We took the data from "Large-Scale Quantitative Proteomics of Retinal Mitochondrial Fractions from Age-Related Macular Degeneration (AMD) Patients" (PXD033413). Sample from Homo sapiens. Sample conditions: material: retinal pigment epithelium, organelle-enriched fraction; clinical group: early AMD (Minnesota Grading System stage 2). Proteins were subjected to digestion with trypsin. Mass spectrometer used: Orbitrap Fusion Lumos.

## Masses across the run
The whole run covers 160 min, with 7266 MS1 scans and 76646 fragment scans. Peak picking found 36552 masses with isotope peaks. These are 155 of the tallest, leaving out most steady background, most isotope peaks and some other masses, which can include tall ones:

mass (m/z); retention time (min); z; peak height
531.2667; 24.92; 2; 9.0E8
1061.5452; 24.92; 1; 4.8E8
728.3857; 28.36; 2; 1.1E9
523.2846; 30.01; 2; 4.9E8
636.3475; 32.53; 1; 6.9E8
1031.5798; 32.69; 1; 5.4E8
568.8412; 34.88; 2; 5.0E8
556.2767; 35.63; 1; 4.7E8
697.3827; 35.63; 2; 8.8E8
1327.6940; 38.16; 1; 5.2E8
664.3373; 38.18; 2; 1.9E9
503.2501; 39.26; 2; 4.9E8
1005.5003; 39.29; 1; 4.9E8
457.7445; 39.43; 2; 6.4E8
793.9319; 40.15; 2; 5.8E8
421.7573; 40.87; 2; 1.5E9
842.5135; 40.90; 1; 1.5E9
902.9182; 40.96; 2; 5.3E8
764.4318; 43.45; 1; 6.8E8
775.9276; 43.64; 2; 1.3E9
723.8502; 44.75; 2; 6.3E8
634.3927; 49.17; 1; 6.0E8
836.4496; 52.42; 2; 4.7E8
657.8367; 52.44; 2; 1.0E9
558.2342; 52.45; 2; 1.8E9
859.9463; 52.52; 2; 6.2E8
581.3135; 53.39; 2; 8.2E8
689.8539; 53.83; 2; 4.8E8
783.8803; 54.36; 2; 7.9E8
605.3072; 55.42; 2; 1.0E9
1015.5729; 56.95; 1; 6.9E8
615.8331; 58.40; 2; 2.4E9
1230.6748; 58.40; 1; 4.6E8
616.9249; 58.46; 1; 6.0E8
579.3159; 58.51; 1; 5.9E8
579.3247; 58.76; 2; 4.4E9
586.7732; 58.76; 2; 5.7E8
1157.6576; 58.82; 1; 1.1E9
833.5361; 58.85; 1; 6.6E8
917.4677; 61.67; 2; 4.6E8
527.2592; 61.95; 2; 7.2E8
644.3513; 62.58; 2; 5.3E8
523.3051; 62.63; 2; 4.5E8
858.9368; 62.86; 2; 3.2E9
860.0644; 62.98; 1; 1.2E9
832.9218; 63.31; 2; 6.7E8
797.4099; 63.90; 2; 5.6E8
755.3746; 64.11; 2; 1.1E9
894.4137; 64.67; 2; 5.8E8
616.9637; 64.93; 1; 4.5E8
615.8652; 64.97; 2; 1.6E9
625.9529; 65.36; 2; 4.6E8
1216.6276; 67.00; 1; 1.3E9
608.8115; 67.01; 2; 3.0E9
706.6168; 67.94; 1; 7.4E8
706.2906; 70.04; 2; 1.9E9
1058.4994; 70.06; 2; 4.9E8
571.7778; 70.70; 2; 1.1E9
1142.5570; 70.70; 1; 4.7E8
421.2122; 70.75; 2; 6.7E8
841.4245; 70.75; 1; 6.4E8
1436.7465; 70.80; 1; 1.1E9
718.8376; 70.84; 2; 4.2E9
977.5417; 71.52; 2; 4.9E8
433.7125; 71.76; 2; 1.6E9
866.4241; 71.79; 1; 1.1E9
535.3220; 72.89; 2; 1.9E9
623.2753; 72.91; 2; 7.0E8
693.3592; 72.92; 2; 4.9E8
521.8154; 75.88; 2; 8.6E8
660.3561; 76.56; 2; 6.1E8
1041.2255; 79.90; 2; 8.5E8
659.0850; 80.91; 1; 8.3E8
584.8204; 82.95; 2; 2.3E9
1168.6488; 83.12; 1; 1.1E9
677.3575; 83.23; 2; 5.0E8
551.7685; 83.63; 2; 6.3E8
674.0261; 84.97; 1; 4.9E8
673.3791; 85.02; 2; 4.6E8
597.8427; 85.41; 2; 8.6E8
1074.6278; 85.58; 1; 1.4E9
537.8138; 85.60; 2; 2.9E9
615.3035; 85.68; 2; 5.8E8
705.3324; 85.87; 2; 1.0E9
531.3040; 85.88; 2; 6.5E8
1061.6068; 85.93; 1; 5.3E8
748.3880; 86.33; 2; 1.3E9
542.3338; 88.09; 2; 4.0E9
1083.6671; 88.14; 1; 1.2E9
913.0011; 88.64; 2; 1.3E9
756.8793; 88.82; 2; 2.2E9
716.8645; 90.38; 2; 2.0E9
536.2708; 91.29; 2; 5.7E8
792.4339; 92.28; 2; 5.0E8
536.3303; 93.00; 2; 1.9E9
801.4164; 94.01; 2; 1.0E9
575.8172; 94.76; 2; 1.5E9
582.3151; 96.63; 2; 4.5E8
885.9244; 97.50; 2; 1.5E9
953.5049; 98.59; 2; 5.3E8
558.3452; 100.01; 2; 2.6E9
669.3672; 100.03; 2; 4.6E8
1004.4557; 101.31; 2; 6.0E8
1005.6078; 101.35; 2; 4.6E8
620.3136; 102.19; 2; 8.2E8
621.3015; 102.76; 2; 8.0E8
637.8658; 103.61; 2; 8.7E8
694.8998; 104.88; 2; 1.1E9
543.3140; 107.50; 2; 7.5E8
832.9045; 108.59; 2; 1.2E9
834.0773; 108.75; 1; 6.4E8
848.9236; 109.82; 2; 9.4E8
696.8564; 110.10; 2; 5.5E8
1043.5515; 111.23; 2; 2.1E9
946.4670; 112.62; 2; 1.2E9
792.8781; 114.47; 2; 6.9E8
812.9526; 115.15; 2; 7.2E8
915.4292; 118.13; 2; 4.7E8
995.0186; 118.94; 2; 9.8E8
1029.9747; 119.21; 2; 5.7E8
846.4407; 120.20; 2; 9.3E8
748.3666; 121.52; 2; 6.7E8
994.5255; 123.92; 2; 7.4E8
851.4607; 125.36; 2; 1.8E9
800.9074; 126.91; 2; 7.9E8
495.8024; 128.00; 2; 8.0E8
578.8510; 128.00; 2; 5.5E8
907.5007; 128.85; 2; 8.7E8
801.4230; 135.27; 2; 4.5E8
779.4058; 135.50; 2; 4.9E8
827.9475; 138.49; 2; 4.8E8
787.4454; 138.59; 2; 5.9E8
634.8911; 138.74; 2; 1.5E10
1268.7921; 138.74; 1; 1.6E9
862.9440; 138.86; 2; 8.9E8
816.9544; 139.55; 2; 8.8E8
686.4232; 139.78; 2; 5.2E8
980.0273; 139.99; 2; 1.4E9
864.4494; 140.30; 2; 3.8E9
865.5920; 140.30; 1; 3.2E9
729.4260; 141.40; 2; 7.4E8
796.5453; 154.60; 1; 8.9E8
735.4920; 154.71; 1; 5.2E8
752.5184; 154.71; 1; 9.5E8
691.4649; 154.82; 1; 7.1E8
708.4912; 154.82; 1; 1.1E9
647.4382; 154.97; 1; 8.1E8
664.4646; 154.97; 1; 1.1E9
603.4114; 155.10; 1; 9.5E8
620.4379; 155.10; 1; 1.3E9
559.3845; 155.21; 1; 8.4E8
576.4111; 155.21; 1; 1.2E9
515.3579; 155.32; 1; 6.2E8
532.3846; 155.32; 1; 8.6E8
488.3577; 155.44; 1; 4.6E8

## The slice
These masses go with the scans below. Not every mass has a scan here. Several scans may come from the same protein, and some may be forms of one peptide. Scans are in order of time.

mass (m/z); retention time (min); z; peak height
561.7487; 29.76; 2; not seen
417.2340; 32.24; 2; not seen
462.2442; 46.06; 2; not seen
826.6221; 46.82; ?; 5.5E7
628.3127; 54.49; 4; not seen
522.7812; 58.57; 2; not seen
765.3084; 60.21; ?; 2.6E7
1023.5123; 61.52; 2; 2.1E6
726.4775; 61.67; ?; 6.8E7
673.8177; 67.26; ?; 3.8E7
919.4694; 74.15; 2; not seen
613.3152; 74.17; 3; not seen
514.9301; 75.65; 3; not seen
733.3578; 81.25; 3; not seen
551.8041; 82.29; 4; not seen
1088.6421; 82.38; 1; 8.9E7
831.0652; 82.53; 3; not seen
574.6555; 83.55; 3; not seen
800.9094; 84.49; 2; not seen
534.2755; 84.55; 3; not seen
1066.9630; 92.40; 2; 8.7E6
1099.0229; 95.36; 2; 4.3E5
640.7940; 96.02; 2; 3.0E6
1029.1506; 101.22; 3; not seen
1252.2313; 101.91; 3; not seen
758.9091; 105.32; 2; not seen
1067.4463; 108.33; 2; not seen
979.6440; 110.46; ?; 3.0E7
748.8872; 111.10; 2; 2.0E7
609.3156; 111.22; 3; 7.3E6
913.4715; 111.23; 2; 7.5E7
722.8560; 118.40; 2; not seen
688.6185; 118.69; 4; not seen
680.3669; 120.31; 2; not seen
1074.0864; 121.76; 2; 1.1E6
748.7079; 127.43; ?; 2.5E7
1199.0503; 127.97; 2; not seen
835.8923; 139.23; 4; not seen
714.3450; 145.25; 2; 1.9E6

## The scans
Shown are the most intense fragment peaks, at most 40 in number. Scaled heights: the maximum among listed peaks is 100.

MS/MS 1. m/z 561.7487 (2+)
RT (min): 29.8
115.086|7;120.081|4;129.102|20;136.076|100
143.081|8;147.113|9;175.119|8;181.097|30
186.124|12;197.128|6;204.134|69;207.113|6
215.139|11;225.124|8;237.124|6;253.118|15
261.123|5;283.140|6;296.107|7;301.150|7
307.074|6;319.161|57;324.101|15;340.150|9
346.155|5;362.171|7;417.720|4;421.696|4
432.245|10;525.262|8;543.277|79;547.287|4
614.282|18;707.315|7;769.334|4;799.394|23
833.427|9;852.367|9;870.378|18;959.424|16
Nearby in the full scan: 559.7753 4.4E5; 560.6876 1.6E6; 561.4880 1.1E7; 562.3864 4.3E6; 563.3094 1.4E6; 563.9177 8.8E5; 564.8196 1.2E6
Peak identities: 253.118: y2+ +YA, 614.282: y5+ +PYT, 799.394: y7+ +GK, 959.424: y8+ +C[Carbamidomethyl], 324.101: b2+ +YC[Carbamidomethyl], 769.334: b6+, 870.378: b7+ +T, 852.367: b7-H2O+, 296.107: a2+, 346.155: int C[Carbamidomethyl]GK, 362.171: int PYT, 136.076: imm(Y)
Matches:
1. YC[Carbamidomethyl]GKPYTYA	0.99

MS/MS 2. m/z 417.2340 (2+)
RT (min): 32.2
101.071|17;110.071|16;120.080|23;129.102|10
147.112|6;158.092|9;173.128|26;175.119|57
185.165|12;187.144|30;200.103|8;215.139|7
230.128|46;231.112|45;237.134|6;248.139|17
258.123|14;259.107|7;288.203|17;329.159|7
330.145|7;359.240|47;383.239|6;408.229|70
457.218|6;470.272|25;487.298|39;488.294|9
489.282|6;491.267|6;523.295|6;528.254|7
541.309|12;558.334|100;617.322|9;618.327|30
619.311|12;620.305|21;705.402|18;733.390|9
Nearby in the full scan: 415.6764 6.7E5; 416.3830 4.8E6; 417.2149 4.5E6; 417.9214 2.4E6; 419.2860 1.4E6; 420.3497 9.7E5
Peak identities: 175.119: y1+ +R, 288.203: y2+ +L, 359.240: y3+ +A, 487.298: y4+ +Q, 558.334: y5+ +A, 705.402: y6+ +F, 158.092: y1-NH3+, 470.272: y4-NH3+, 541.309: y5-NH3+, 258.123: b2-H2O+, 259.107: b2-NH3+, 329.159: b3-H2O+, 330.145: b3-NH3+, 457.218: b4-H2O+, 528.254: b5-H2O+, 101.071: a1+, 248.139: a2+, 408.229: precursor-H2O++, 200.103: int AQ, 120.080: imm(F)
Matches:
1. QFAQALR	0.99

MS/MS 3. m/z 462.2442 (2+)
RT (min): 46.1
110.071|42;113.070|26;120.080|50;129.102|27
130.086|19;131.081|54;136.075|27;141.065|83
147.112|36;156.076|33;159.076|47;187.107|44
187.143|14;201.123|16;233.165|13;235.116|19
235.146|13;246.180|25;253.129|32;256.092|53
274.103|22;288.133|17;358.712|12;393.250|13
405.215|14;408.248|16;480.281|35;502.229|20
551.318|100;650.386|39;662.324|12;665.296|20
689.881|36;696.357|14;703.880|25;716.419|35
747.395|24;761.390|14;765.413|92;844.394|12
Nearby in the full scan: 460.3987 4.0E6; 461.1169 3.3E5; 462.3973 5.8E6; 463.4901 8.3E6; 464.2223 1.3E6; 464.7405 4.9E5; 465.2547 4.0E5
Peak identities: 147.112: y1+ +K, 246.180: y2+ +V, 393.250: y3+ +F, 480.281: y4+ +S, 551.318: y5+ +A, 650.386: y6+ +V, 765.413: y7+ +D, 159.076: b2+ +GT, 274.103: b3+ +D, 129.102: y1-H2O+, 130.086: y1-NH3+, 747.395: y7-H2O+, 141.065: b2-H2O+, 256.092: b3-H2O+, 131.081: a2+, 405.215: int VASF, 120.080: imm(F)
Matches:
1. GTDVASFVK	0.99

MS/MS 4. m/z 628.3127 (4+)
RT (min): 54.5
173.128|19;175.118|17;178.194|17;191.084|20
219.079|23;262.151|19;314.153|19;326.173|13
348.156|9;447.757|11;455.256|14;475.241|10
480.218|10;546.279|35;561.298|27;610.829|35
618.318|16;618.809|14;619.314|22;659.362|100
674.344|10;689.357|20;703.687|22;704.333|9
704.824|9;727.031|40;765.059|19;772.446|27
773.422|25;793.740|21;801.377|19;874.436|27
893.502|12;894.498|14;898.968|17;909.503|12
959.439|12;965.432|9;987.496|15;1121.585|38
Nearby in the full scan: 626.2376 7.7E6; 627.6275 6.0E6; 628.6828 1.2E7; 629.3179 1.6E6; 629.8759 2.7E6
Peak identities: 175.118: y1+ +R, 475.241: y3+ +YH, 546.279: y4+ +A, 659.362: y5+ +I, 772.446: y6+ +I, 909.503: y7+ +H, 455.256: y7++, 1121.585: y9+ +PD, 561.298: y9++, 610.829: y10++ +V, 773.422: y13++ +PLD, 898.968: y16++ +GGH, 674.344: y18+++ +SH, 727.031: y20+++ +AS, 793.740: y22+++ +SI, 219.079: b2+ +MS, 965.432: b10+, 801.377: b16++, 314.153: b3-H2O+, 191.084: a2+, 326.173: int PLD
Matches:
1. MSIASSHGGHPLDVPDHIIAYHR	0.99

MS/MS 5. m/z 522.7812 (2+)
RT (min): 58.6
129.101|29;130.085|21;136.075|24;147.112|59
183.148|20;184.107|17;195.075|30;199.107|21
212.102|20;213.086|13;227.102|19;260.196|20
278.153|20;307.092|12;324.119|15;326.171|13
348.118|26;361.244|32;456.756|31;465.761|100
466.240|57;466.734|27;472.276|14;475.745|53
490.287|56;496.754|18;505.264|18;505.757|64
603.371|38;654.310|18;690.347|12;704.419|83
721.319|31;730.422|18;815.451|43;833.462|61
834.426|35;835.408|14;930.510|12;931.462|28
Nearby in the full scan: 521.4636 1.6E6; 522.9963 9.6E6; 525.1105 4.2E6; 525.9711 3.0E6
Peak identities: 147.112: y1+ +K, 260.196: y2+ +I, 361.244: y3+ +T, 490.287: y4+ +E, 603.371: y5+ +L, 704.419: y6+ +T, 833.462: y7+ +E, 930.510: y8+ +P, 465.761: y8++, 212.102: b2+ +NP, 129.101: y1-H2O+, 130.085: y1-NH3+, 472.276: y4-H2O+, 815.451: y7-H2O+, 456.756: y8-H2O++, 195.075: b2-NH3+, 324.119: b3-NH3+, 184.107: a2+, 199.107: int PE-CO, 227.102: int PE
Matches:
1. NPETLETIK	0.99

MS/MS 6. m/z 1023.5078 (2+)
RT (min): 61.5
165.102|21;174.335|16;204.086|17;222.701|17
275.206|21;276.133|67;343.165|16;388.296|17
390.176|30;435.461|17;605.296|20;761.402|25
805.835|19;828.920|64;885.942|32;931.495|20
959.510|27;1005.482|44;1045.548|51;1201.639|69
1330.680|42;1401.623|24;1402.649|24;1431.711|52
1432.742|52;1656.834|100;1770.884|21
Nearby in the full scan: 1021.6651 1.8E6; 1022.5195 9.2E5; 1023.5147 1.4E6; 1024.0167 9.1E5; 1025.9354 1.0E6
Peak identities: 275.206: y2+ +KK, 761.402: y6+, 931.495: y8+ +AV, 1045.548: y9+ +N, 1201.639: y11+ +GV, 1330.680: y12+ +E, 1431.711: y13+ +T, 1656.834: y15+ +PQ, 828.920: y15++, 1770.884: y16+ +N, 885.942: y16++, 276.133: b2+ +FQ, 390.176: b3+ +N
Matches:
1. FQNPQTEGVNAVEDEIKK	0.99

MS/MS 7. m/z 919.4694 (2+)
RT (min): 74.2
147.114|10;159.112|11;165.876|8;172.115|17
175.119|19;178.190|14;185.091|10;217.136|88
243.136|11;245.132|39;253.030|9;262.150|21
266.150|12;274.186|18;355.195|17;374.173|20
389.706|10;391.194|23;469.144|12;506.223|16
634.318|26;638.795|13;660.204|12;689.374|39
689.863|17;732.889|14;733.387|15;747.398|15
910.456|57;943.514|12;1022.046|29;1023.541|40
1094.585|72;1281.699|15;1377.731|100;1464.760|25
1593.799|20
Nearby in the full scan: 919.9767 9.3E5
Peak identities: 175.119: y1+ +R, 262.150: y2+ +S, 391.194: y3+ +E, 506.223: y4+ +D, 634.318: y5+ +K, 747.398: y6+ +I, 910.456: y7+ +Y, 1023.541: y8+ +I, 1094.585: y9+ +A, 1377.731: y12+ +PSV, 689.374: y12++, 1464.760: y13+ +S, 732.889: y13++, 1593.799: y14+ +E, 245.132: b2+ +ML, 374.173: b3+ +E, 217.136: a2+, 185.091: int SP, 355.195: int PSVA, 733.387: y13++ iso1
Matches:
1. MLESPSVAIYIKDESR	0.99

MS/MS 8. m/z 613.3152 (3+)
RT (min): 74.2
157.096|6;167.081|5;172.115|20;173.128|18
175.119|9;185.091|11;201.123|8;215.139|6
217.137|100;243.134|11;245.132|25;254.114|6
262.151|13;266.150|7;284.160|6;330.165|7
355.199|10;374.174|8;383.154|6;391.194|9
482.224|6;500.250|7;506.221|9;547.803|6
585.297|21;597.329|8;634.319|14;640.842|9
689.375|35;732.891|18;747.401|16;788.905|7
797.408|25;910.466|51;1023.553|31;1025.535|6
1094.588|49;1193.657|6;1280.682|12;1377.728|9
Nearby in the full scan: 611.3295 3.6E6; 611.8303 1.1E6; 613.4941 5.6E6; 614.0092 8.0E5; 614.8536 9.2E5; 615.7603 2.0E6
The same neutral mass as scan 7, in a different charge state and at about the same time. Shared peaks include scan 7's y5+, y6+, y7+, y8+, y9+, y12+, y12++ and y13++.
Peak identities: 175.119: y1+ +R, 262.151: y2+ +S, 391.194: y3+ +E, 506.221: y4+ +D, 634.319: y5+ +K, 747.401: y6+ +I, 910.466: y7+ +Y, 1023.553: y8+ +I, 1094.588: y9+ +A, 547.803: y9++, 1193.657: y10+ +V, 597.329: y10++, 1280.682: y11+ +S, 640.842: y11++, 1377.728: y12+ +P, 689.375: y12++, 732.891: y13++ +S, 797.408: y14++ +E, 245.132: b2+ +ML, 374.174: b3+ +E, 788.905: b14++, 217.137: a2+, 157.096: int SP-CO, 167.081: int SP-H2O, 185.091: int SP, 215.139: int LE-CO, 243.134: int LE, 266.150: int PSV-H2O, 284.160: int PSV, 330.165: int LES, 355.199: int PSVA
Matches:
1. MLESPSVAIYIKDESR	0.99

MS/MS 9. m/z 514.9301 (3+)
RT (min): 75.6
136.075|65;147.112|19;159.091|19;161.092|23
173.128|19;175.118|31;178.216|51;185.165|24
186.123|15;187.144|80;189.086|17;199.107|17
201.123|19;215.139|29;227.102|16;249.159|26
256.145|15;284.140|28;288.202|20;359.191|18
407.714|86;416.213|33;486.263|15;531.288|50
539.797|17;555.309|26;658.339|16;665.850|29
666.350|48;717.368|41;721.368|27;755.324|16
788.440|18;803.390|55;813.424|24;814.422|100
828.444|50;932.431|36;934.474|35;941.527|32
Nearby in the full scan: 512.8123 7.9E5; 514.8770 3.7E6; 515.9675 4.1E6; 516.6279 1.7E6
Peak identities: 147.112: y1+ +K, 359.191: y3+ +PD, 416.213: y4+ +G, 658.339: y6+ +IE, 828.444: y8+ +GL, 941.527: y9+ +L, 539.797: y10++ +H, 721.368: y13++ +SEF, 189.086: b2+ +TS, 531.288: y10-NH3++, 161.092: a2+
Matches:
1. TSEFHLGLIEGPDK	0.99

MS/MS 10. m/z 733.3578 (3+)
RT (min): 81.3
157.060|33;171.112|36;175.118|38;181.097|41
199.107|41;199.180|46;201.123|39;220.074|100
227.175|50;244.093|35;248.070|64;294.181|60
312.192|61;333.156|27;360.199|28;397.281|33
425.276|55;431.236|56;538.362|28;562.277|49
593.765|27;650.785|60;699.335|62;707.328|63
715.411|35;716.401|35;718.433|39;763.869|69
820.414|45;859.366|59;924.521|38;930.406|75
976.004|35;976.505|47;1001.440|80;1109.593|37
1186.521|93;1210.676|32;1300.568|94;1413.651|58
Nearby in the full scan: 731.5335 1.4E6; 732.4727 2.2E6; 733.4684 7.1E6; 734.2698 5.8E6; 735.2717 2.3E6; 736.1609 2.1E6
Peak identities: 175.118: y1+ +R, 360.199: y3+ +QG, 431.236: y4+ +A, 562.277: y5+ +M, 699.335: y6+ +H, 859.366: y7+ +C[Carbamidomethyl], 930.406: y8+ +A, 1001.440: y9+ +A, 1186.521: y11+ +GQ, 593.765: y11++, 1300.568: y12+ +N, 650.785: y12++, 1413.651: y13+ +L, 707.328: y13++, 763.869: y14++ +L, 820.414: y15++ +L, 976.004: y18++ +PTL, 248.070: b2+ +C[Carbamidomethyl]S, 220.074: a2+, 171.112: int PT-CO, 181.097: int PT-H2O, 199.107: int PT, 199.180: int LL-CO, 227.175: int LL, 294.181: int PTL-H2O, 312.192: int PTL, 425.276: int PTLL, 538.362: int PTLLL, 976.505: y18++ iso1
Matches:
1. C[Carbamidomethyl]SPTLLLLNGQAAC[Carbamidomethyl]HMAQGR	0.99

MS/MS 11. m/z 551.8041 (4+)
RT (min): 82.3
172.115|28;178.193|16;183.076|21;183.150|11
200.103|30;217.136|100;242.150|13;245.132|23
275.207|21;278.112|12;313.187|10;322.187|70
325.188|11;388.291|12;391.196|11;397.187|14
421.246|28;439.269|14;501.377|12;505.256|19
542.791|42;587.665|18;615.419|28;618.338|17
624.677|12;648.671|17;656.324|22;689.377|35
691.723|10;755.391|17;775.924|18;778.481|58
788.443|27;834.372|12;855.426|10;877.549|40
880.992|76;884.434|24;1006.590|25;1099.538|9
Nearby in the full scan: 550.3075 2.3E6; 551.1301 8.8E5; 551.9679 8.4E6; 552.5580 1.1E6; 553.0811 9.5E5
Peak identities: 275.207: y2+ +KK, 388.291: y3+ +I, 501.377: y4+ +I, 615.419: y5+ +N, 778.481: y6+ +Y, 877.549: y7+ +V, 1006.590: y8+ +E, 775.924: y13++, 880.992: y15++ +PL, 587.665: y15+++, 691.723: y18+++ +LAQ, 245.132: b2+ +ML, 1099.538: b10+, 217.136: a2+, 200.103: int AQ, 278.112: int YN, 313.187: int LAQ, 391.196: int YNI, 656.324: int PLKDSD
Matches:
1. MLAQPLKDSDVEVYNIIKK	0.99

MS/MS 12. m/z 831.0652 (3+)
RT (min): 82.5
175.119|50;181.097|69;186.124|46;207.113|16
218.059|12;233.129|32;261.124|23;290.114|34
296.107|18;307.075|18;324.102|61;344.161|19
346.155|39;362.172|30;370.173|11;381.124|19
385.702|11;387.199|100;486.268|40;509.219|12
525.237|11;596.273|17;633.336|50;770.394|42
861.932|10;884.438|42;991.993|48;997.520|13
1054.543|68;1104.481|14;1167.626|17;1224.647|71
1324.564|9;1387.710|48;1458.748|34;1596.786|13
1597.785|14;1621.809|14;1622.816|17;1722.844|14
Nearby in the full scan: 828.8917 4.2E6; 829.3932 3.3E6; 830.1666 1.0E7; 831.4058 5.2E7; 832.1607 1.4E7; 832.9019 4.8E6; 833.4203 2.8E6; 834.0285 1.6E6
Peak identities: 175.119: y1+ +R, 387.199: y3+ +PD, 486.268: y4+ +V, 633.336: y5+ +F, 770.394: y6+ +H, 385.702: y6++, 884.438: y7+ +N, 997.520: y8+ +L, 1054.543: y9+ +G, 1167.626: y10+ +L, 1224.647: y11+ +G, 1387.710: y12+ +Y, 1458.748: y13+ +A, 1621.809: y14+ +Y, 1722.844: y15+ +T, 861.932: y15++, 991.993: y17++ +PY, 324.102: b2+ +YC[Carbamidomethyl], 381.124: b3+ +G, 509.219: b4+ +K, 1104.481: b9+, 1324.564: b11+ +YG, 370.173: y3-NH3+, 296.107: a2+, 186.124: int GK, 218.059: int C[Carbamidomethyl]G, 233.129: int PY-CO, 261.124: int PY, 344.161: int PYT-H2O, 346.155: int C[Carbamidomethyl]GK, 362.172: int PYT, 525.237: int PYTY, 596.273: int PYTYA, 1622.816: y14+ iso1
Matches:
1. YC[Carbamidomethyl]GKPYTYAYGLGLNHFVPDR	0.99

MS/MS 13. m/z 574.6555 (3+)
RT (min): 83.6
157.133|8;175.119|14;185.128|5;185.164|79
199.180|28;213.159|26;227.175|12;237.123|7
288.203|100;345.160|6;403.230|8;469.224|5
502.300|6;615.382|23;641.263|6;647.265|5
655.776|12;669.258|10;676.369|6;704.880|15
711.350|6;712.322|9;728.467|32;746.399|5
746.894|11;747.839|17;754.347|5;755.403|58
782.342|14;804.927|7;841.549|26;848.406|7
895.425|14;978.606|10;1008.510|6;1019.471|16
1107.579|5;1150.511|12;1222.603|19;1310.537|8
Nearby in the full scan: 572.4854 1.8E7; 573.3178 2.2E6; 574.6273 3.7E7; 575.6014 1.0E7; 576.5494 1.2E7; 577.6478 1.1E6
Peak identities: 175.119: y1+ +R, 288.203: y2+ +L, 403.230: y3+ +D, 502.300: y4+ +V, 615.382: y5+ +L, 728.467: y6+ +I, 841.549: y7+ +L, 978.606: y8+ +H, 676.369: y12++, 704.880: y13++ +G, 755.403: y14++ +T, 213.159: b2+ +IV, 1107.579: b11+, 746.399: y14-H2O++, 746.894: y14-NH3++, 185.164: a2+
Matches:
1. IVTGGSDNHLILVDLR	0.99
Probably co-isolated: ILALC[Carbamidomethyl]MGNHELYMR/3 at m/z 574.28, with 227.175: b2+, 469.224: y3+, 711.350: y5+, 848.406: y6+, 1019.471: y8+, 1150.511: y9+, 1310.537: y10+

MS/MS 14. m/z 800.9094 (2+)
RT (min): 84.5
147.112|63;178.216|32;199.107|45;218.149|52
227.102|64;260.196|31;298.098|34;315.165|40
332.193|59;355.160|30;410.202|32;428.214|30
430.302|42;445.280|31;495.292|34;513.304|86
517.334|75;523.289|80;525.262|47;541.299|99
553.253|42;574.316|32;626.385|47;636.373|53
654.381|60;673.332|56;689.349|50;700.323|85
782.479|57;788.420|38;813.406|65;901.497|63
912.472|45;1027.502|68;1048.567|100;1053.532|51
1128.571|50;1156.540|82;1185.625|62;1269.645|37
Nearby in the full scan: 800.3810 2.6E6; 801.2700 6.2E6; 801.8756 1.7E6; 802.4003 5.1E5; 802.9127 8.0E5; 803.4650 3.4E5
Peak identities: 147.112: y1+ +K, 218.149: y2+ +A, 332.193: y3+ +N, 445.280: y4+ +L, 574.316: y5+ +E, 689.349: y6+ +D, 788.420: y7+ +V, 901.497: y8+ +I, 1048.567: y9+ +F, 1185.625: y10+ +H, 673.332: y11++ +C[Carbamidomethyl], 553.253: b5+, 700.323: b6+ +F, 813.406: b7+ +I, 912.472: b8+ +V, 1027.502: b9+ +D, 1156.540: b10+ +E, 1269.645: b11+ +L, 315.165: y3-NH3+, 525.262: a5+, 298.098: int C[Carbamidomethyl]H, 428.214: int ELNA
Matches:
1. AALC[Carbamidomethyl]HFIVDELNAK	0.99

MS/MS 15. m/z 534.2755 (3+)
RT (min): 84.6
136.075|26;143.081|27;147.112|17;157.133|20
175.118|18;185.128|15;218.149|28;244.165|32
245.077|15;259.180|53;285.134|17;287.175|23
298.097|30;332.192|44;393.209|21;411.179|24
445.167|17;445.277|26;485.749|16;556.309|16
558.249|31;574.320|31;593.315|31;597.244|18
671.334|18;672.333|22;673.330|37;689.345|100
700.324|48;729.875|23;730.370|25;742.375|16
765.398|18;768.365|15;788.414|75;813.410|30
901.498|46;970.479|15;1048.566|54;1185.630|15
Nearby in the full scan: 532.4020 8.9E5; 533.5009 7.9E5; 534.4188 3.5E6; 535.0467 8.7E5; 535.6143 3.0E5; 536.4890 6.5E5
The same neutral mass as scan 14, at another charge and at about the same time. Recurring here: that scan's y4+, y5+, y6+, y7+, y8+, y9+, y10+ and y11++.
Peak identities: 147.112: y1+ +K, 218.149: y2+ +A, 332.192: y3+ +N, 445.277: y4+ +L, 574.320: y5+ +E, 689.345: y6+ +D, 788.414: y7+ +V, 901.498: y8+ +I, 1048.566: y9+ +F, 1185.630: y10+ +H, 593.315: y10++, 673.330: y11++ +C[Carbamidomethyl], 729.875: y12++ +L, 765.398: y13++ +A, 143.081: b2+ +AA, 700.324: b6+, 813.410: b7+ +I, 556.309: y5-H2O+, 671.334: y6-H2O+, 672.333: a6+, 157.133: int AL-CO, 185.128: int AL, 245.077: int DE, 285.134: int HF, 298.097: int C[Carbamidomethyl]H, 411.179: int LC[Carbamidomethyl]H, 445.167: int C[Carbamidomethyl]HF, 558.249: int LC[Carbamidomethyl]HF, 730.370: y12++ iso1
Matches:
1. AALC[Carbamidomethyl]HFIVDELNAK	0.99

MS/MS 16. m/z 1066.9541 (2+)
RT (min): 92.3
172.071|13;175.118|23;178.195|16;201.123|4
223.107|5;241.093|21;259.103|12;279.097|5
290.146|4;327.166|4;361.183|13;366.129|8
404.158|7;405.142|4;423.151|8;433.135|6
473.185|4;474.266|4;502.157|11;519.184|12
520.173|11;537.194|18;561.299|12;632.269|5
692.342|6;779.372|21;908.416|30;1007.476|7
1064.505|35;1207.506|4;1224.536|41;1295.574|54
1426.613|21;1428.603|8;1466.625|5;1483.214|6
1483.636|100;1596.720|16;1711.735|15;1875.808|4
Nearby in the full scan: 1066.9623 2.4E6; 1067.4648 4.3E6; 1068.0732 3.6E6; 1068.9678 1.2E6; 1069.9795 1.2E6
Peak identities: 175.118: y1+ +R, 290.146: y2+ +D, 361.183: y3+ +A, 474.266: y4+ +L, 561.299: y5+ +S, 692.342: y6+ +M, 779.372: y7+ +S, 908.416: y8+ +E, 1007.476: y9+ +V, 1064.505: y10+ +G, 1224.536: y11+ +C[Carbamidomethyl], 1295.574: y12+ +A, 1426.613: y13+ +M, 1483.636: y14+ +G, 1596.720: y15+ +I, 1711.735: y16+ +D, 172.071: b2+ +NG, 259.103: b3+ +S, 537.194: b5+ +YD, 241.093: b3-H2O+, 404.158: b4-H2O+, 405.142: b4-NH3+, 519.184: b5-H2O+, 520.173: b5-NH3+, 632.269: b6-H2O+, 201.123: int SL, 279.097: int YD, 366.129: int SYD, 423.151: int GSYD
Matches:
1. NGSYDIGMAC[Carbamidomethyl]GVESMSLADR	0.99

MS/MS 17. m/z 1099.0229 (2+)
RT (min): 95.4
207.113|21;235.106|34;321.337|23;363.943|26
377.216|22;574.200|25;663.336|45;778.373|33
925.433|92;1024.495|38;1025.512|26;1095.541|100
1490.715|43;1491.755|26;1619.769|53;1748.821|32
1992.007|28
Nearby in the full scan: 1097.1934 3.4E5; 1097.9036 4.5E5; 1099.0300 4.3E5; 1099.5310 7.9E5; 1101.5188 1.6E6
Peak identities: 377.216: y3+ +TTR, 663.336: y6+ +ATN, 778.373: y7+ +D, 925.433: y8+ +F, 1024.495: y9+ +V, 1095.541: y10+ +A, 1490.715: y14+, 1619.769: y15+ +E, 1748.821: y16+ +E, 235.106: b2+ +AY, 207.113: a2+
Matches:
1. AYLTEEN[Ammonia-loss]GQIAVFDATNTTR	0.45
2. AYLTEENGQ[Ammonia-loss]IAVFDATNTTR	0.30
3. something else	0.25
The fragments leave the site open.

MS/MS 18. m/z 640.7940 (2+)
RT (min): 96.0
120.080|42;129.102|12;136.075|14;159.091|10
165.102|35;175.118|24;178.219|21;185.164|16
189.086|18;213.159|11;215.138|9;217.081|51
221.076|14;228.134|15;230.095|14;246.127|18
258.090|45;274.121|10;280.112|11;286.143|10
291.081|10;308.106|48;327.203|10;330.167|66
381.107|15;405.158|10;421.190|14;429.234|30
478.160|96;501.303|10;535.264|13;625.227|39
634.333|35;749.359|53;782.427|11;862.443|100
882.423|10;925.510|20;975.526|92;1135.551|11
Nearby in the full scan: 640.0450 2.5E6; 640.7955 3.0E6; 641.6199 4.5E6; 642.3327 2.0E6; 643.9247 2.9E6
Peak identities: 221.076: y2+ +SD, 381.107: y3+ +C[Carbamidomethyl], 478.160: y4+ +P, 625.227: y5+ +F, 217.081: b2+ +SE, 330.167: b3+ +I, 429.234: b4+ +V, 189.086: a2+, 327.203: int VVQ, 405.158: int FPC[Carbamidomethyl], 120.080: imm(F)
Matches:
1. SEIVVQFPC[Carbamidomethyl]SD	0.99

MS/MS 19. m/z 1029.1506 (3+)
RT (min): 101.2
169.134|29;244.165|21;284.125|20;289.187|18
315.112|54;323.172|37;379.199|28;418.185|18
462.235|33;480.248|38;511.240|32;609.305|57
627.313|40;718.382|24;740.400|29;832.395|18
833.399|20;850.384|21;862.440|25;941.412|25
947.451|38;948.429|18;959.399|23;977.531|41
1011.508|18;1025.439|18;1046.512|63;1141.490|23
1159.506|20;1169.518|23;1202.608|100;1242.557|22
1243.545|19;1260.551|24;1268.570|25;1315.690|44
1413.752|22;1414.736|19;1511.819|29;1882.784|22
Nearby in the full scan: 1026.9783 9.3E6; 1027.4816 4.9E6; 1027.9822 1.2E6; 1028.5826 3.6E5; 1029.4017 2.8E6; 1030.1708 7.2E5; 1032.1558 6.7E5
Peak identities: 718.382: y6+, 833.399: y7+ +D, 947.451: y8+ +N, 1046.512: y9+ +V, 1202.608: y11+ +GV, 1315.690: y12+ +I, 1414.736: y13+ +V, 1511.819: y14+ +P, 959.399: b9+, 1159.506: b11+ +SI, 1260.551: b12+ +T, 1011.508: y19-H2O++, 284.125: b3-H2O+, 1141.490: b11-H2O+, 1242.557: b12-H2O+, 1243.545: b12-NH3+, 315.112: int PGC[Carbamidomethyl], 511.240: int PGC[Carbamidomethyl]PV
Matches:
1. EATPGEMENSITPGC[Carbamidomethyl]PVIGVVNDNSEQLK	0.90

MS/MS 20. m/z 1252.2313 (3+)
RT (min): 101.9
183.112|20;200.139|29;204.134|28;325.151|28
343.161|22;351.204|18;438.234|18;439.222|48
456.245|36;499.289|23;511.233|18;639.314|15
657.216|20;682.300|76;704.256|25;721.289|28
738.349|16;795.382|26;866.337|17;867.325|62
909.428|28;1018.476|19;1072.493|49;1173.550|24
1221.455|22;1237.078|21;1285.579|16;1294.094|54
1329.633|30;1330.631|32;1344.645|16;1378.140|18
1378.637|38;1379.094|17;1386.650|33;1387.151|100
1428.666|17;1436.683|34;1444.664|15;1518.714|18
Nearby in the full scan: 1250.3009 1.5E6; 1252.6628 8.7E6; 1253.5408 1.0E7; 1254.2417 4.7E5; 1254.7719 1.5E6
Peak identities: 204.134: y2+ +GK, 351.204: y3+ +F, 511.233: y4+ +C[Carbamidomethyl], 682.300: y6+ +GN, 795.382: y7+ +I, 909.428: y8+ +N, 1072.493: y9+ +Y, 1329.633: y12+ +GTV, 1444.664: y13+ +D, 1386.650: y26++, 343.161: b3+ +QVD, 456.245: b4+ +L, 721.289: b6+ +C[Trioxidation]N, 1378.140: y26-NH3++, 325.151: b3-H2O+, 438.234: b4-H2O+, 439.222: b4-NH3+, 704.256: b6-NH3+, 866.337: b7-H2O+, 867.325: b7-NH3+, 200.139: a2+, 1330.631: y12+ iso1, 1378.637: y26-NH3++ iso1, 1387.151: y26++ iso1
Matches:
1. QVDLC[Trioxidation]NYVSVNGATAHPHIENDGTVYNIGNC[Carbamidomethyl]FGK	0.40
2. something else	0.60

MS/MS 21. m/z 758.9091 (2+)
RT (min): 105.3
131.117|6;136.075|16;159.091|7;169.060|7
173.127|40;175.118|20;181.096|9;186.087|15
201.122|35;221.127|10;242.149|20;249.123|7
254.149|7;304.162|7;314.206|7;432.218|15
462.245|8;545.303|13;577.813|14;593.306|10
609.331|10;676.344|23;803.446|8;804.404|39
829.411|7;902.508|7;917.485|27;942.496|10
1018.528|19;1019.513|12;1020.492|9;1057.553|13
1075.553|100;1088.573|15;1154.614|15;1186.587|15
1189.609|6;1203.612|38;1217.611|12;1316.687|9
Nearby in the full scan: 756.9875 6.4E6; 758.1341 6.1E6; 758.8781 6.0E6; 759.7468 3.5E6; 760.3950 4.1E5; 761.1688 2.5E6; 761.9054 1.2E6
Peak identities: 175.118: y1+ +R, 304.162: y2+ +E, 432.218: y3+ +Q, 545.303: y4+ +I, 676.344: y5+ +M, 804.404: y6+ +Q, 917.485: y7+ +I, 1018.528: y8+ +T, 1075.553: y9+ +G, 1203.612: y10+ +Q, 1316.687: y11+ +L, 201.122: b2+ +SL, 314.206: b3+ +L, 1186.587: y10-NH3+, 593.306: y10-H2O++, 173.127: a2+, 186.087: int QG, 242.149: int LQ
Matches:
1. SLLQGTIQMIQER	0.99

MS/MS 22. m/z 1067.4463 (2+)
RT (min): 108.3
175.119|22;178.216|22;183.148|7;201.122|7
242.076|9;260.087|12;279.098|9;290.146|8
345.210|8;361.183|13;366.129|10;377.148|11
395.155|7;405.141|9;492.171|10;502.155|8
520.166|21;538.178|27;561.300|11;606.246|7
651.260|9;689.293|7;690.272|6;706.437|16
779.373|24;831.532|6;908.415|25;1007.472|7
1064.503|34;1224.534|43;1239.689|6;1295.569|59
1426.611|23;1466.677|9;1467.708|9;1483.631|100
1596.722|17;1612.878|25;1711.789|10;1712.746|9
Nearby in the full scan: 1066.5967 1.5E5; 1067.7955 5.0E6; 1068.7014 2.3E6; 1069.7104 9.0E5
Against scan 16, this peptide measures about 0.98 Da heavier. Shared peaks include that scan's y8+, y9+, y10+, y11+, y12+, y13+, y14+ and y15+. Shifted by that mass: scan 16's b3+ to 260.087, b5+ to 538.178.
Peak identities: 175.119: y1+ +R, 290.146: y2+ +D, 361.183: y3+ +A, 561.300: y5+ +SL, 779.373: y7+ +SM, 908.415: y8+ +E, 1007.472: y9+ +V, 1064.503: y10+ +G, 1224.534: y11+ +C[Carbamidomethyl], 1295.569: y12+ +A, 1426.611: y13+ +M, 1483.631: y14+ +G, 1596.722: y15+ +I, 260.087: b3+ +N[Deamidated]GS, 538.178: b5+ +YD, 651.260: b6+ +I, 242.076: b3-H2O+, 405.141: b4-H2O+, 520.166: b5-H2O+, 690.272: b7-H2O+, 201.122: int SL, 279.098: int YD, 366.129: int SYD
Matches:
1. N[Deamidated]GSYDIGMAC[Carbamidomethyl]GVESMSLADR	0.98

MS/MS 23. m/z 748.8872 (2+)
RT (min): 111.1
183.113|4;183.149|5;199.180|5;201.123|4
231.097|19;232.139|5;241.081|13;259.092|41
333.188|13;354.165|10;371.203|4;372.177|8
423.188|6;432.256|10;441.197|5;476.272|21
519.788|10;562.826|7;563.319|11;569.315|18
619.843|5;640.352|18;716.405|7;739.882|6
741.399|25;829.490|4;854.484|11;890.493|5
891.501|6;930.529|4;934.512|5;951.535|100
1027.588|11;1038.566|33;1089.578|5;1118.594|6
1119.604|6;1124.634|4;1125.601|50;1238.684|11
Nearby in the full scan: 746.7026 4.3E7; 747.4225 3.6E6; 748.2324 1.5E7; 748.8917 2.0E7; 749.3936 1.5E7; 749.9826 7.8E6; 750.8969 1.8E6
Peak identities: 232.139: y2+ +GR, 333.188: y3+ +T, 432.256: y4+ +V, 569.315: y5+ +H, 640.352: y6+ +A, 741.399: y7+ +T, 371.203: y7++, 854.484: y8+ +L, 951.535: y9+ +P, 476.272: y9++, 1038.566: y10+ +S, 519.788: y10++, 1125.601: y11+ +S, 1238.684: y12+ +L, 619.843: y12++, 259.092: b2+ +EE, 372.177: b3+ +L, 934.512: y9-NH3+, 241.081: b2-H2O+, 354.165: b3-H2O+, 441.197: b4-H2O+, 231.097: a2+, 739.882: precursor-H2O++, 183.113: int LS-H2O, 201.123: int LS
Matches:
1. EELSSPLTAHVTGR	0.99

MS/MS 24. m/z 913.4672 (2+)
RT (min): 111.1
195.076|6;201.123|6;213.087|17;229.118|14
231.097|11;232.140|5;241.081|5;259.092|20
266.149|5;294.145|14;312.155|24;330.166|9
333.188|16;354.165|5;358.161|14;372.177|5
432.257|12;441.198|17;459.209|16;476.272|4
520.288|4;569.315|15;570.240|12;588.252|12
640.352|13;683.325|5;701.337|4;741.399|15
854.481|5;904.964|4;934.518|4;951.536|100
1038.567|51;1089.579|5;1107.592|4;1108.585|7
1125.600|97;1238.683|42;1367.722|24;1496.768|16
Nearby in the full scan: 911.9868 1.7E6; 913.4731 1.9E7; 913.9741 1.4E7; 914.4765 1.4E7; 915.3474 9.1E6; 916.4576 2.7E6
Relative to scan 23, the neutral mass is about 329.16 Da heavier. Recurring here: scan 23's y6+, y7+, y8+, y9+, y9++, y10+, y11+ and y12+. Moved by the same mass: scan 23's b2+ to 588.252 (b5+ here), b3+ to 701.337 (b6+ here).
Peak identities: 232.140: y2+ +GR, 333.188: y3+ +T, 432.257: y4+ +V, 569.315: y5+ +H, 640.352: y6+ +A, 741.399: y7+ +T, 854.481: y8+ +L, 951.536: y9+ +P, 476.272: y9++, 1038.567: y10+ +S, 1125.600: y11+ +S, 1238.683: y12+ +L, 1367.722: y13+ +E, 1496.768: y14+ +E, 231.097: b2+ +ET, 330.166: b3+ +V, 459.209: b4+ +E, 588.252: b5+ +E, 701.337: b6+ +L, 934.518: y9-NH3+, 1107.592: y11-H2O+, 213.087: b2-H2O+, 312.155: b3-H2O+, 441.198: b4-H2O+, 570.240: b5-H2O+, 683.325: b6-H2O+, 201.123: int TV, 229.118: int VE, 241.081: int EE-H2O, 259.092: int EE, 354.165: int EEL-H2O, 358.161: int VEE, 372.177: int EEL, 520.288: int PLTAH
Matches:
1. ETVEELSSPLTAHVTGR	0.99

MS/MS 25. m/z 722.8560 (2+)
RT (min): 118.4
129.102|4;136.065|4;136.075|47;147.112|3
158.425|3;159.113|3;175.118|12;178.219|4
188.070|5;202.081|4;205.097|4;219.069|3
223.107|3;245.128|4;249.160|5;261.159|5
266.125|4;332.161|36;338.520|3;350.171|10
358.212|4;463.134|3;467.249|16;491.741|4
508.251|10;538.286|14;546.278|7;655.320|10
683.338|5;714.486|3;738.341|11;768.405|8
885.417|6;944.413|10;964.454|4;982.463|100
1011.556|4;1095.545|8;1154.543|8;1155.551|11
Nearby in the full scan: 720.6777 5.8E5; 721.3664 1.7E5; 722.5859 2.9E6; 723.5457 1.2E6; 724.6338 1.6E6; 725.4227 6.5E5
Peak identities: 175.118: y1+ +R, 508.251: y4+ +AFD, 738.341: y6+ +TE, 885.417: y7+ +F, 982.463: y8+ +P, 1095.545: y9+ +L, 350.171: b3+ +VSY, 964.454: y8-H2O+, 332.161: b3-H2O+, 159.113: a2+, 245.128: int PF, 358.212: int LPF, 136.075: imm(Y)
Matches:
1. VSYLPFTEAFDR	0.99

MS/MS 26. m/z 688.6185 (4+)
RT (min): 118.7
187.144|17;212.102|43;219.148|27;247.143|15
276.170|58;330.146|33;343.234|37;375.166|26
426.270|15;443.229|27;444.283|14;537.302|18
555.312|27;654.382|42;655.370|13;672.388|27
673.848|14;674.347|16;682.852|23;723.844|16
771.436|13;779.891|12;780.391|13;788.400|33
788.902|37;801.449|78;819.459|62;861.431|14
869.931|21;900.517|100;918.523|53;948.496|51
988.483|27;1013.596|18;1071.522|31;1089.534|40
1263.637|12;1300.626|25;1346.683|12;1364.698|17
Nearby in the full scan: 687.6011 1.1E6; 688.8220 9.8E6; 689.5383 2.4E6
Peak identities: no assignments
Matches: no confident match

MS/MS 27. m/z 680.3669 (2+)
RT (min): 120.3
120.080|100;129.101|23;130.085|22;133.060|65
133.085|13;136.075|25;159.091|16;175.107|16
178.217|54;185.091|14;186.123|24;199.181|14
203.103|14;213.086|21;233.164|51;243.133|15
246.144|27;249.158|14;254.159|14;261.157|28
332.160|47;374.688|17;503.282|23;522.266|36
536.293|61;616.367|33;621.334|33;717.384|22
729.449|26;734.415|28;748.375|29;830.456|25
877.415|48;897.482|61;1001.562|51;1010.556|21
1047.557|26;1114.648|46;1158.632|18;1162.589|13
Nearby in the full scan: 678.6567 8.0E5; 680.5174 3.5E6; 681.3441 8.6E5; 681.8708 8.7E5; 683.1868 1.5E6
Peak identities: 261.157: y2+ +NK, 522.266: y4+ +NF, 621.334: y5+ +V, 734.415: y6+ +L, 897.482: y7+ +Y, 1010.556: y8+ +L, 203.103: b2+ +TT, 129.101: y1-H2O+, 130.085: y1-NH3+, 717.384: y6-NH3+, 185.091: b2-H2O+, 332.160: b3-H2O+, 175.107: a2+, 120.080: imm(F), 136.075: imm(Y)
Matches:
1. TTFLYLVNFNK	0.99

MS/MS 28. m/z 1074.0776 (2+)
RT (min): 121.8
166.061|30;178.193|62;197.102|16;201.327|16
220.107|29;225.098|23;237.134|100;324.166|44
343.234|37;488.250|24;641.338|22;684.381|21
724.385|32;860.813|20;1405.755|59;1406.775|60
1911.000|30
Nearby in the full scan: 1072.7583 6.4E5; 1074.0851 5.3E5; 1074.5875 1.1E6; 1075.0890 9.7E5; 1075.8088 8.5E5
Peak identities: 343.234: y3+ +PVK, 1405.755: y12+, 1911.000: y17+, 237.134: b2+ +VH, 324.166: b3+ +S, 641.338: b6+ +FGL, 724.385: b7-H2O+, 197.102: int HS-CO, 225.098: int HS, 488.250: int PNYI
Matches:
1. VHSFGLTPNYIVFVETPVK	0.90

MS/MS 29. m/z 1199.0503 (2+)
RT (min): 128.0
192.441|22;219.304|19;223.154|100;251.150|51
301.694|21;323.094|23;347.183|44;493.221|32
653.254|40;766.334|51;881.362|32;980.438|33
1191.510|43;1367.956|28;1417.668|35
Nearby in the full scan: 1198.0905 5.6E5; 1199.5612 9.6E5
Peak identities: 493.221: y3+ +C[Carbamidomethyl]WK, 653.254: y4+ +C[Carbamidomethyl], 766.334: y5+ +L, 881.362: y6+ +D, 980.438: y7+ +V, 251.150: b2+ +HI, 1191.510: b10+, 1417.668: b12+ +LI, 347.183: b3-H2O+, 223.154: a2+
Matches:
1. HINTYEDNGFLIVDLC[Carbamidomethyl]C[Carbamidomethyl]WK	0.90

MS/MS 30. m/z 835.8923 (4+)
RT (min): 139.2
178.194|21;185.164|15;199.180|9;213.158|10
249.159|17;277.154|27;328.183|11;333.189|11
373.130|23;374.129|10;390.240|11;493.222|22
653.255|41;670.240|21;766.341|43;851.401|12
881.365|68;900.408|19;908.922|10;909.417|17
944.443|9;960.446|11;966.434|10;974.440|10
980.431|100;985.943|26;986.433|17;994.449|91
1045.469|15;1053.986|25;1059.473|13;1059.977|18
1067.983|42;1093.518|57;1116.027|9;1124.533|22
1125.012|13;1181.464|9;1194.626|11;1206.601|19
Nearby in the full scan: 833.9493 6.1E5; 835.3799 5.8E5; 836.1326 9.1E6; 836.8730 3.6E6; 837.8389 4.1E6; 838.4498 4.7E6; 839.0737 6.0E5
Against scan 29, the neutral mass is about 943.45 Da heavier. The peaks in common include scan 29's y3+, y4+, y5+, y6+ and y7+.
Peak identities: 333.189: y2+ +WK, 493.222: y3+ +C[Carbamidomethyl], 653.255: y4+ +C[Carbamidomethyl], 766.341: y5+ +L, 881.365: y6+ +D, 980.431: y7+ +V, 1093.518: y8+ +I, 1206.601: y9+ +L, 966.434: y15++, 851.401: b14++, 908.922: b15++ +D, 994.449: b17++ +NG, 1067.983: b18++ +F, 1124.533: b19++ +L, 900.408: b15-NH3++, 985.943: b17-NH3++, 1059.473: b18-NH3++, 1116.027: b19-NH3++, 185.164: int IV-CO, 213.158: int IV, 909.417: b15++ iso1, 1059.977: b18-NH3++ iso1
Matches:
1. TSPFNLFHHINTYEDNGFLIVDLC[Carbamidomethyl]C[Carbamidomethyl]WK	0.99

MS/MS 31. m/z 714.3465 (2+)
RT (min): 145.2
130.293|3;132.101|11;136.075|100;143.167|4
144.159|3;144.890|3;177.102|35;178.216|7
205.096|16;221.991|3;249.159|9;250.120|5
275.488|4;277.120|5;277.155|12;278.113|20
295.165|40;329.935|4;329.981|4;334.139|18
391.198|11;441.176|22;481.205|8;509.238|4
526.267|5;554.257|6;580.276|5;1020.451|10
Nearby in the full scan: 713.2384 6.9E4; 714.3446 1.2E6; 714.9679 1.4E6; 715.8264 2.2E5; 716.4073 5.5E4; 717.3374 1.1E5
Peak identities: 132.101: y1+ +L, 295.165: y2+ +Y, 205.096: b2+ +GF, 334.139: b3+ +E, 481.205: b4+ +F, 580.276: b5+ +V, 1020.451: b8+ +YNY, 277.155: y2-H2O+, 177.102: a2+, 250.120: int YN-CO, 277.120: int FE, 278.113: int YN, 391.198: int NYL, 441.176: int YNY, 554.257: int YNYL, 136.075: imm(Y)
Matches:
1. GFEFVYNYLYL	0.99

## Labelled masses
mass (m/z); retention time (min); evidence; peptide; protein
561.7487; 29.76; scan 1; YC[Carbamidomethyl]GKPYTYA; RPE65
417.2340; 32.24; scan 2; QFAQALR; PFKFB2
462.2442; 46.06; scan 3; GTDVASFVK; MAP2K6
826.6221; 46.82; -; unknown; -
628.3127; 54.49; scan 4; MSIASSHGGHPLDVPDHIIAYHR; KIAA1217
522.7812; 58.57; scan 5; NPETLETIK; RPE65
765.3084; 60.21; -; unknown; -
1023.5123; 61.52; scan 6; FQNPQTEGVNAVEDEIKK; AAK1
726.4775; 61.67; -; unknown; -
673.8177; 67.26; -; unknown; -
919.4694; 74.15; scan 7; MLESPSVAIYIKDESR; KIAA1217
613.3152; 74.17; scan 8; MLESPSVAIYIKDESR; KIAA1217
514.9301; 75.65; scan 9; TSEFHLGLIEGPDK; MAP4
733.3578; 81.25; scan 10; C[Carbamidomethyl]SPTLLLLNGQAAC[Carbamidomethyl]HMAQGR; COPE
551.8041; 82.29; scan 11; MLAQPLKDSDVEVYNIIKK; SHMT1
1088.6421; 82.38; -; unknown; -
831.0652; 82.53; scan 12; YC[Carbamidomethyl]GKPYTYAYGLGLNHFVPDR; RPE65
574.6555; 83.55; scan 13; IVTGGSDNHLILVDLR; SHMT1
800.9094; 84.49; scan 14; AALC[Carbamidomethyl]HFIVDELNAK; NAPB
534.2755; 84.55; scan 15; AALC[Carbamidomethyl]HFIVDELNAK; NAPB
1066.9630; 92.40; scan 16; NGSYDIGMAC[Carbamidomethyl]GVESMSLADR; ACAA1
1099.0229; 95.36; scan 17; AYLTEEN[Ammonia-loss]GQIAVFDATNTTR (only a guess); PFKFB2, if the peptide is right
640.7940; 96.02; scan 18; SEIVVQFPC[Carbamidomethyl]SD; RPE65
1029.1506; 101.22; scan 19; EATPGEMENSITPGC[Carbamidomethyl]PVIGVVNDNSEQLK; MAP4
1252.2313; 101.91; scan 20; QVDLC[Trioxidation]NYVSVNGATAHPHIENDGTVYNIGNC[Carbamidomethyl]FGK (only a guess); RPE65, if the peptide is right
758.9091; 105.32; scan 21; SLLQGTIQMIQER; CEMIP2
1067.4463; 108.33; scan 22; N[Deamidated]GSYDIGMAC[Carbamidomethyl]GVESMSLADR; ACAA1
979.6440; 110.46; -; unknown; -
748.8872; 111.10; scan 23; EELSSPLTAHVTGR; RPE65
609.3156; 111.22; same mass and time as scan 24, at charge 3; ETVEELSSPLTAHVTGR; RPE65
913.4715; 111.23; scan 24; ETVEELSSPLTAHVTGR; RPE65
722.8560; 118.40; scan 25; VSYLPFTEAFDR; SELENON
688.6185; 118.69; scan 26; unknown; -
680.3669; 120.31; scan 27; TTFLYLVNFNK; CEMIP2
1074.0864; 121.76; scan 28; VHSFGLTPNYIVFVETPVK; RPE65
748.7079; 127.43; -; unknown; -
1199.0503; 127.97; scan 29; HINTYEDNGFLIVDLC[Carbamidomethyl]C[Carbamidomethyl]WK; RPE65
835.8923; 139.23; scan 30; TSPFNLFHHINTYEDNGFLIVDLC[Carbamidomethyl]C[Carbamidomethyl]WK; RPE65
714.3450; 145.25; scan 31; GFEFVYNYLYL; RPE65

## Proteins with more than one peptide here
- Scans 1, 5, 12, 18, 23, 24, 28, 29, 30 and 31: 10 peptides of Retinoid isomerohydrolase (RPE65, Q16518). These scans cover residues 17-33, 156-164, 223-233, 240-258, 306-343 and 426-446 of its 533 residues. Scan 20 may belong here too.
- Scans 4, 7 and 8: 2 peptides of Sickle tail protein homolog (KIAA1217, Q5T5P2). These scans cover residues 226-241 and 404-426 of its 1943 residues.
- Scans 9 and 19: 2 peptides of Isoform 3 of Microtubule-associated protein 4 (MAP4, P27816-3). These scans cover residues 126-139 and 200-228 of its 539 residues.
- Scans 11 and 13: 2 peptides of Serine hydroxymethyltransferase, cytosolic (SHMT1, P34896). These scans cover residues 21-39 and 349-364 of its 483 residues.
- Scans 21 and 27: 2 peptides of Cell surface hyaluronidase CEMIP2 (CEMIP2, Q9UHN6). These scans cover residues 321-333 and 1055-1065 of its 1383 residues.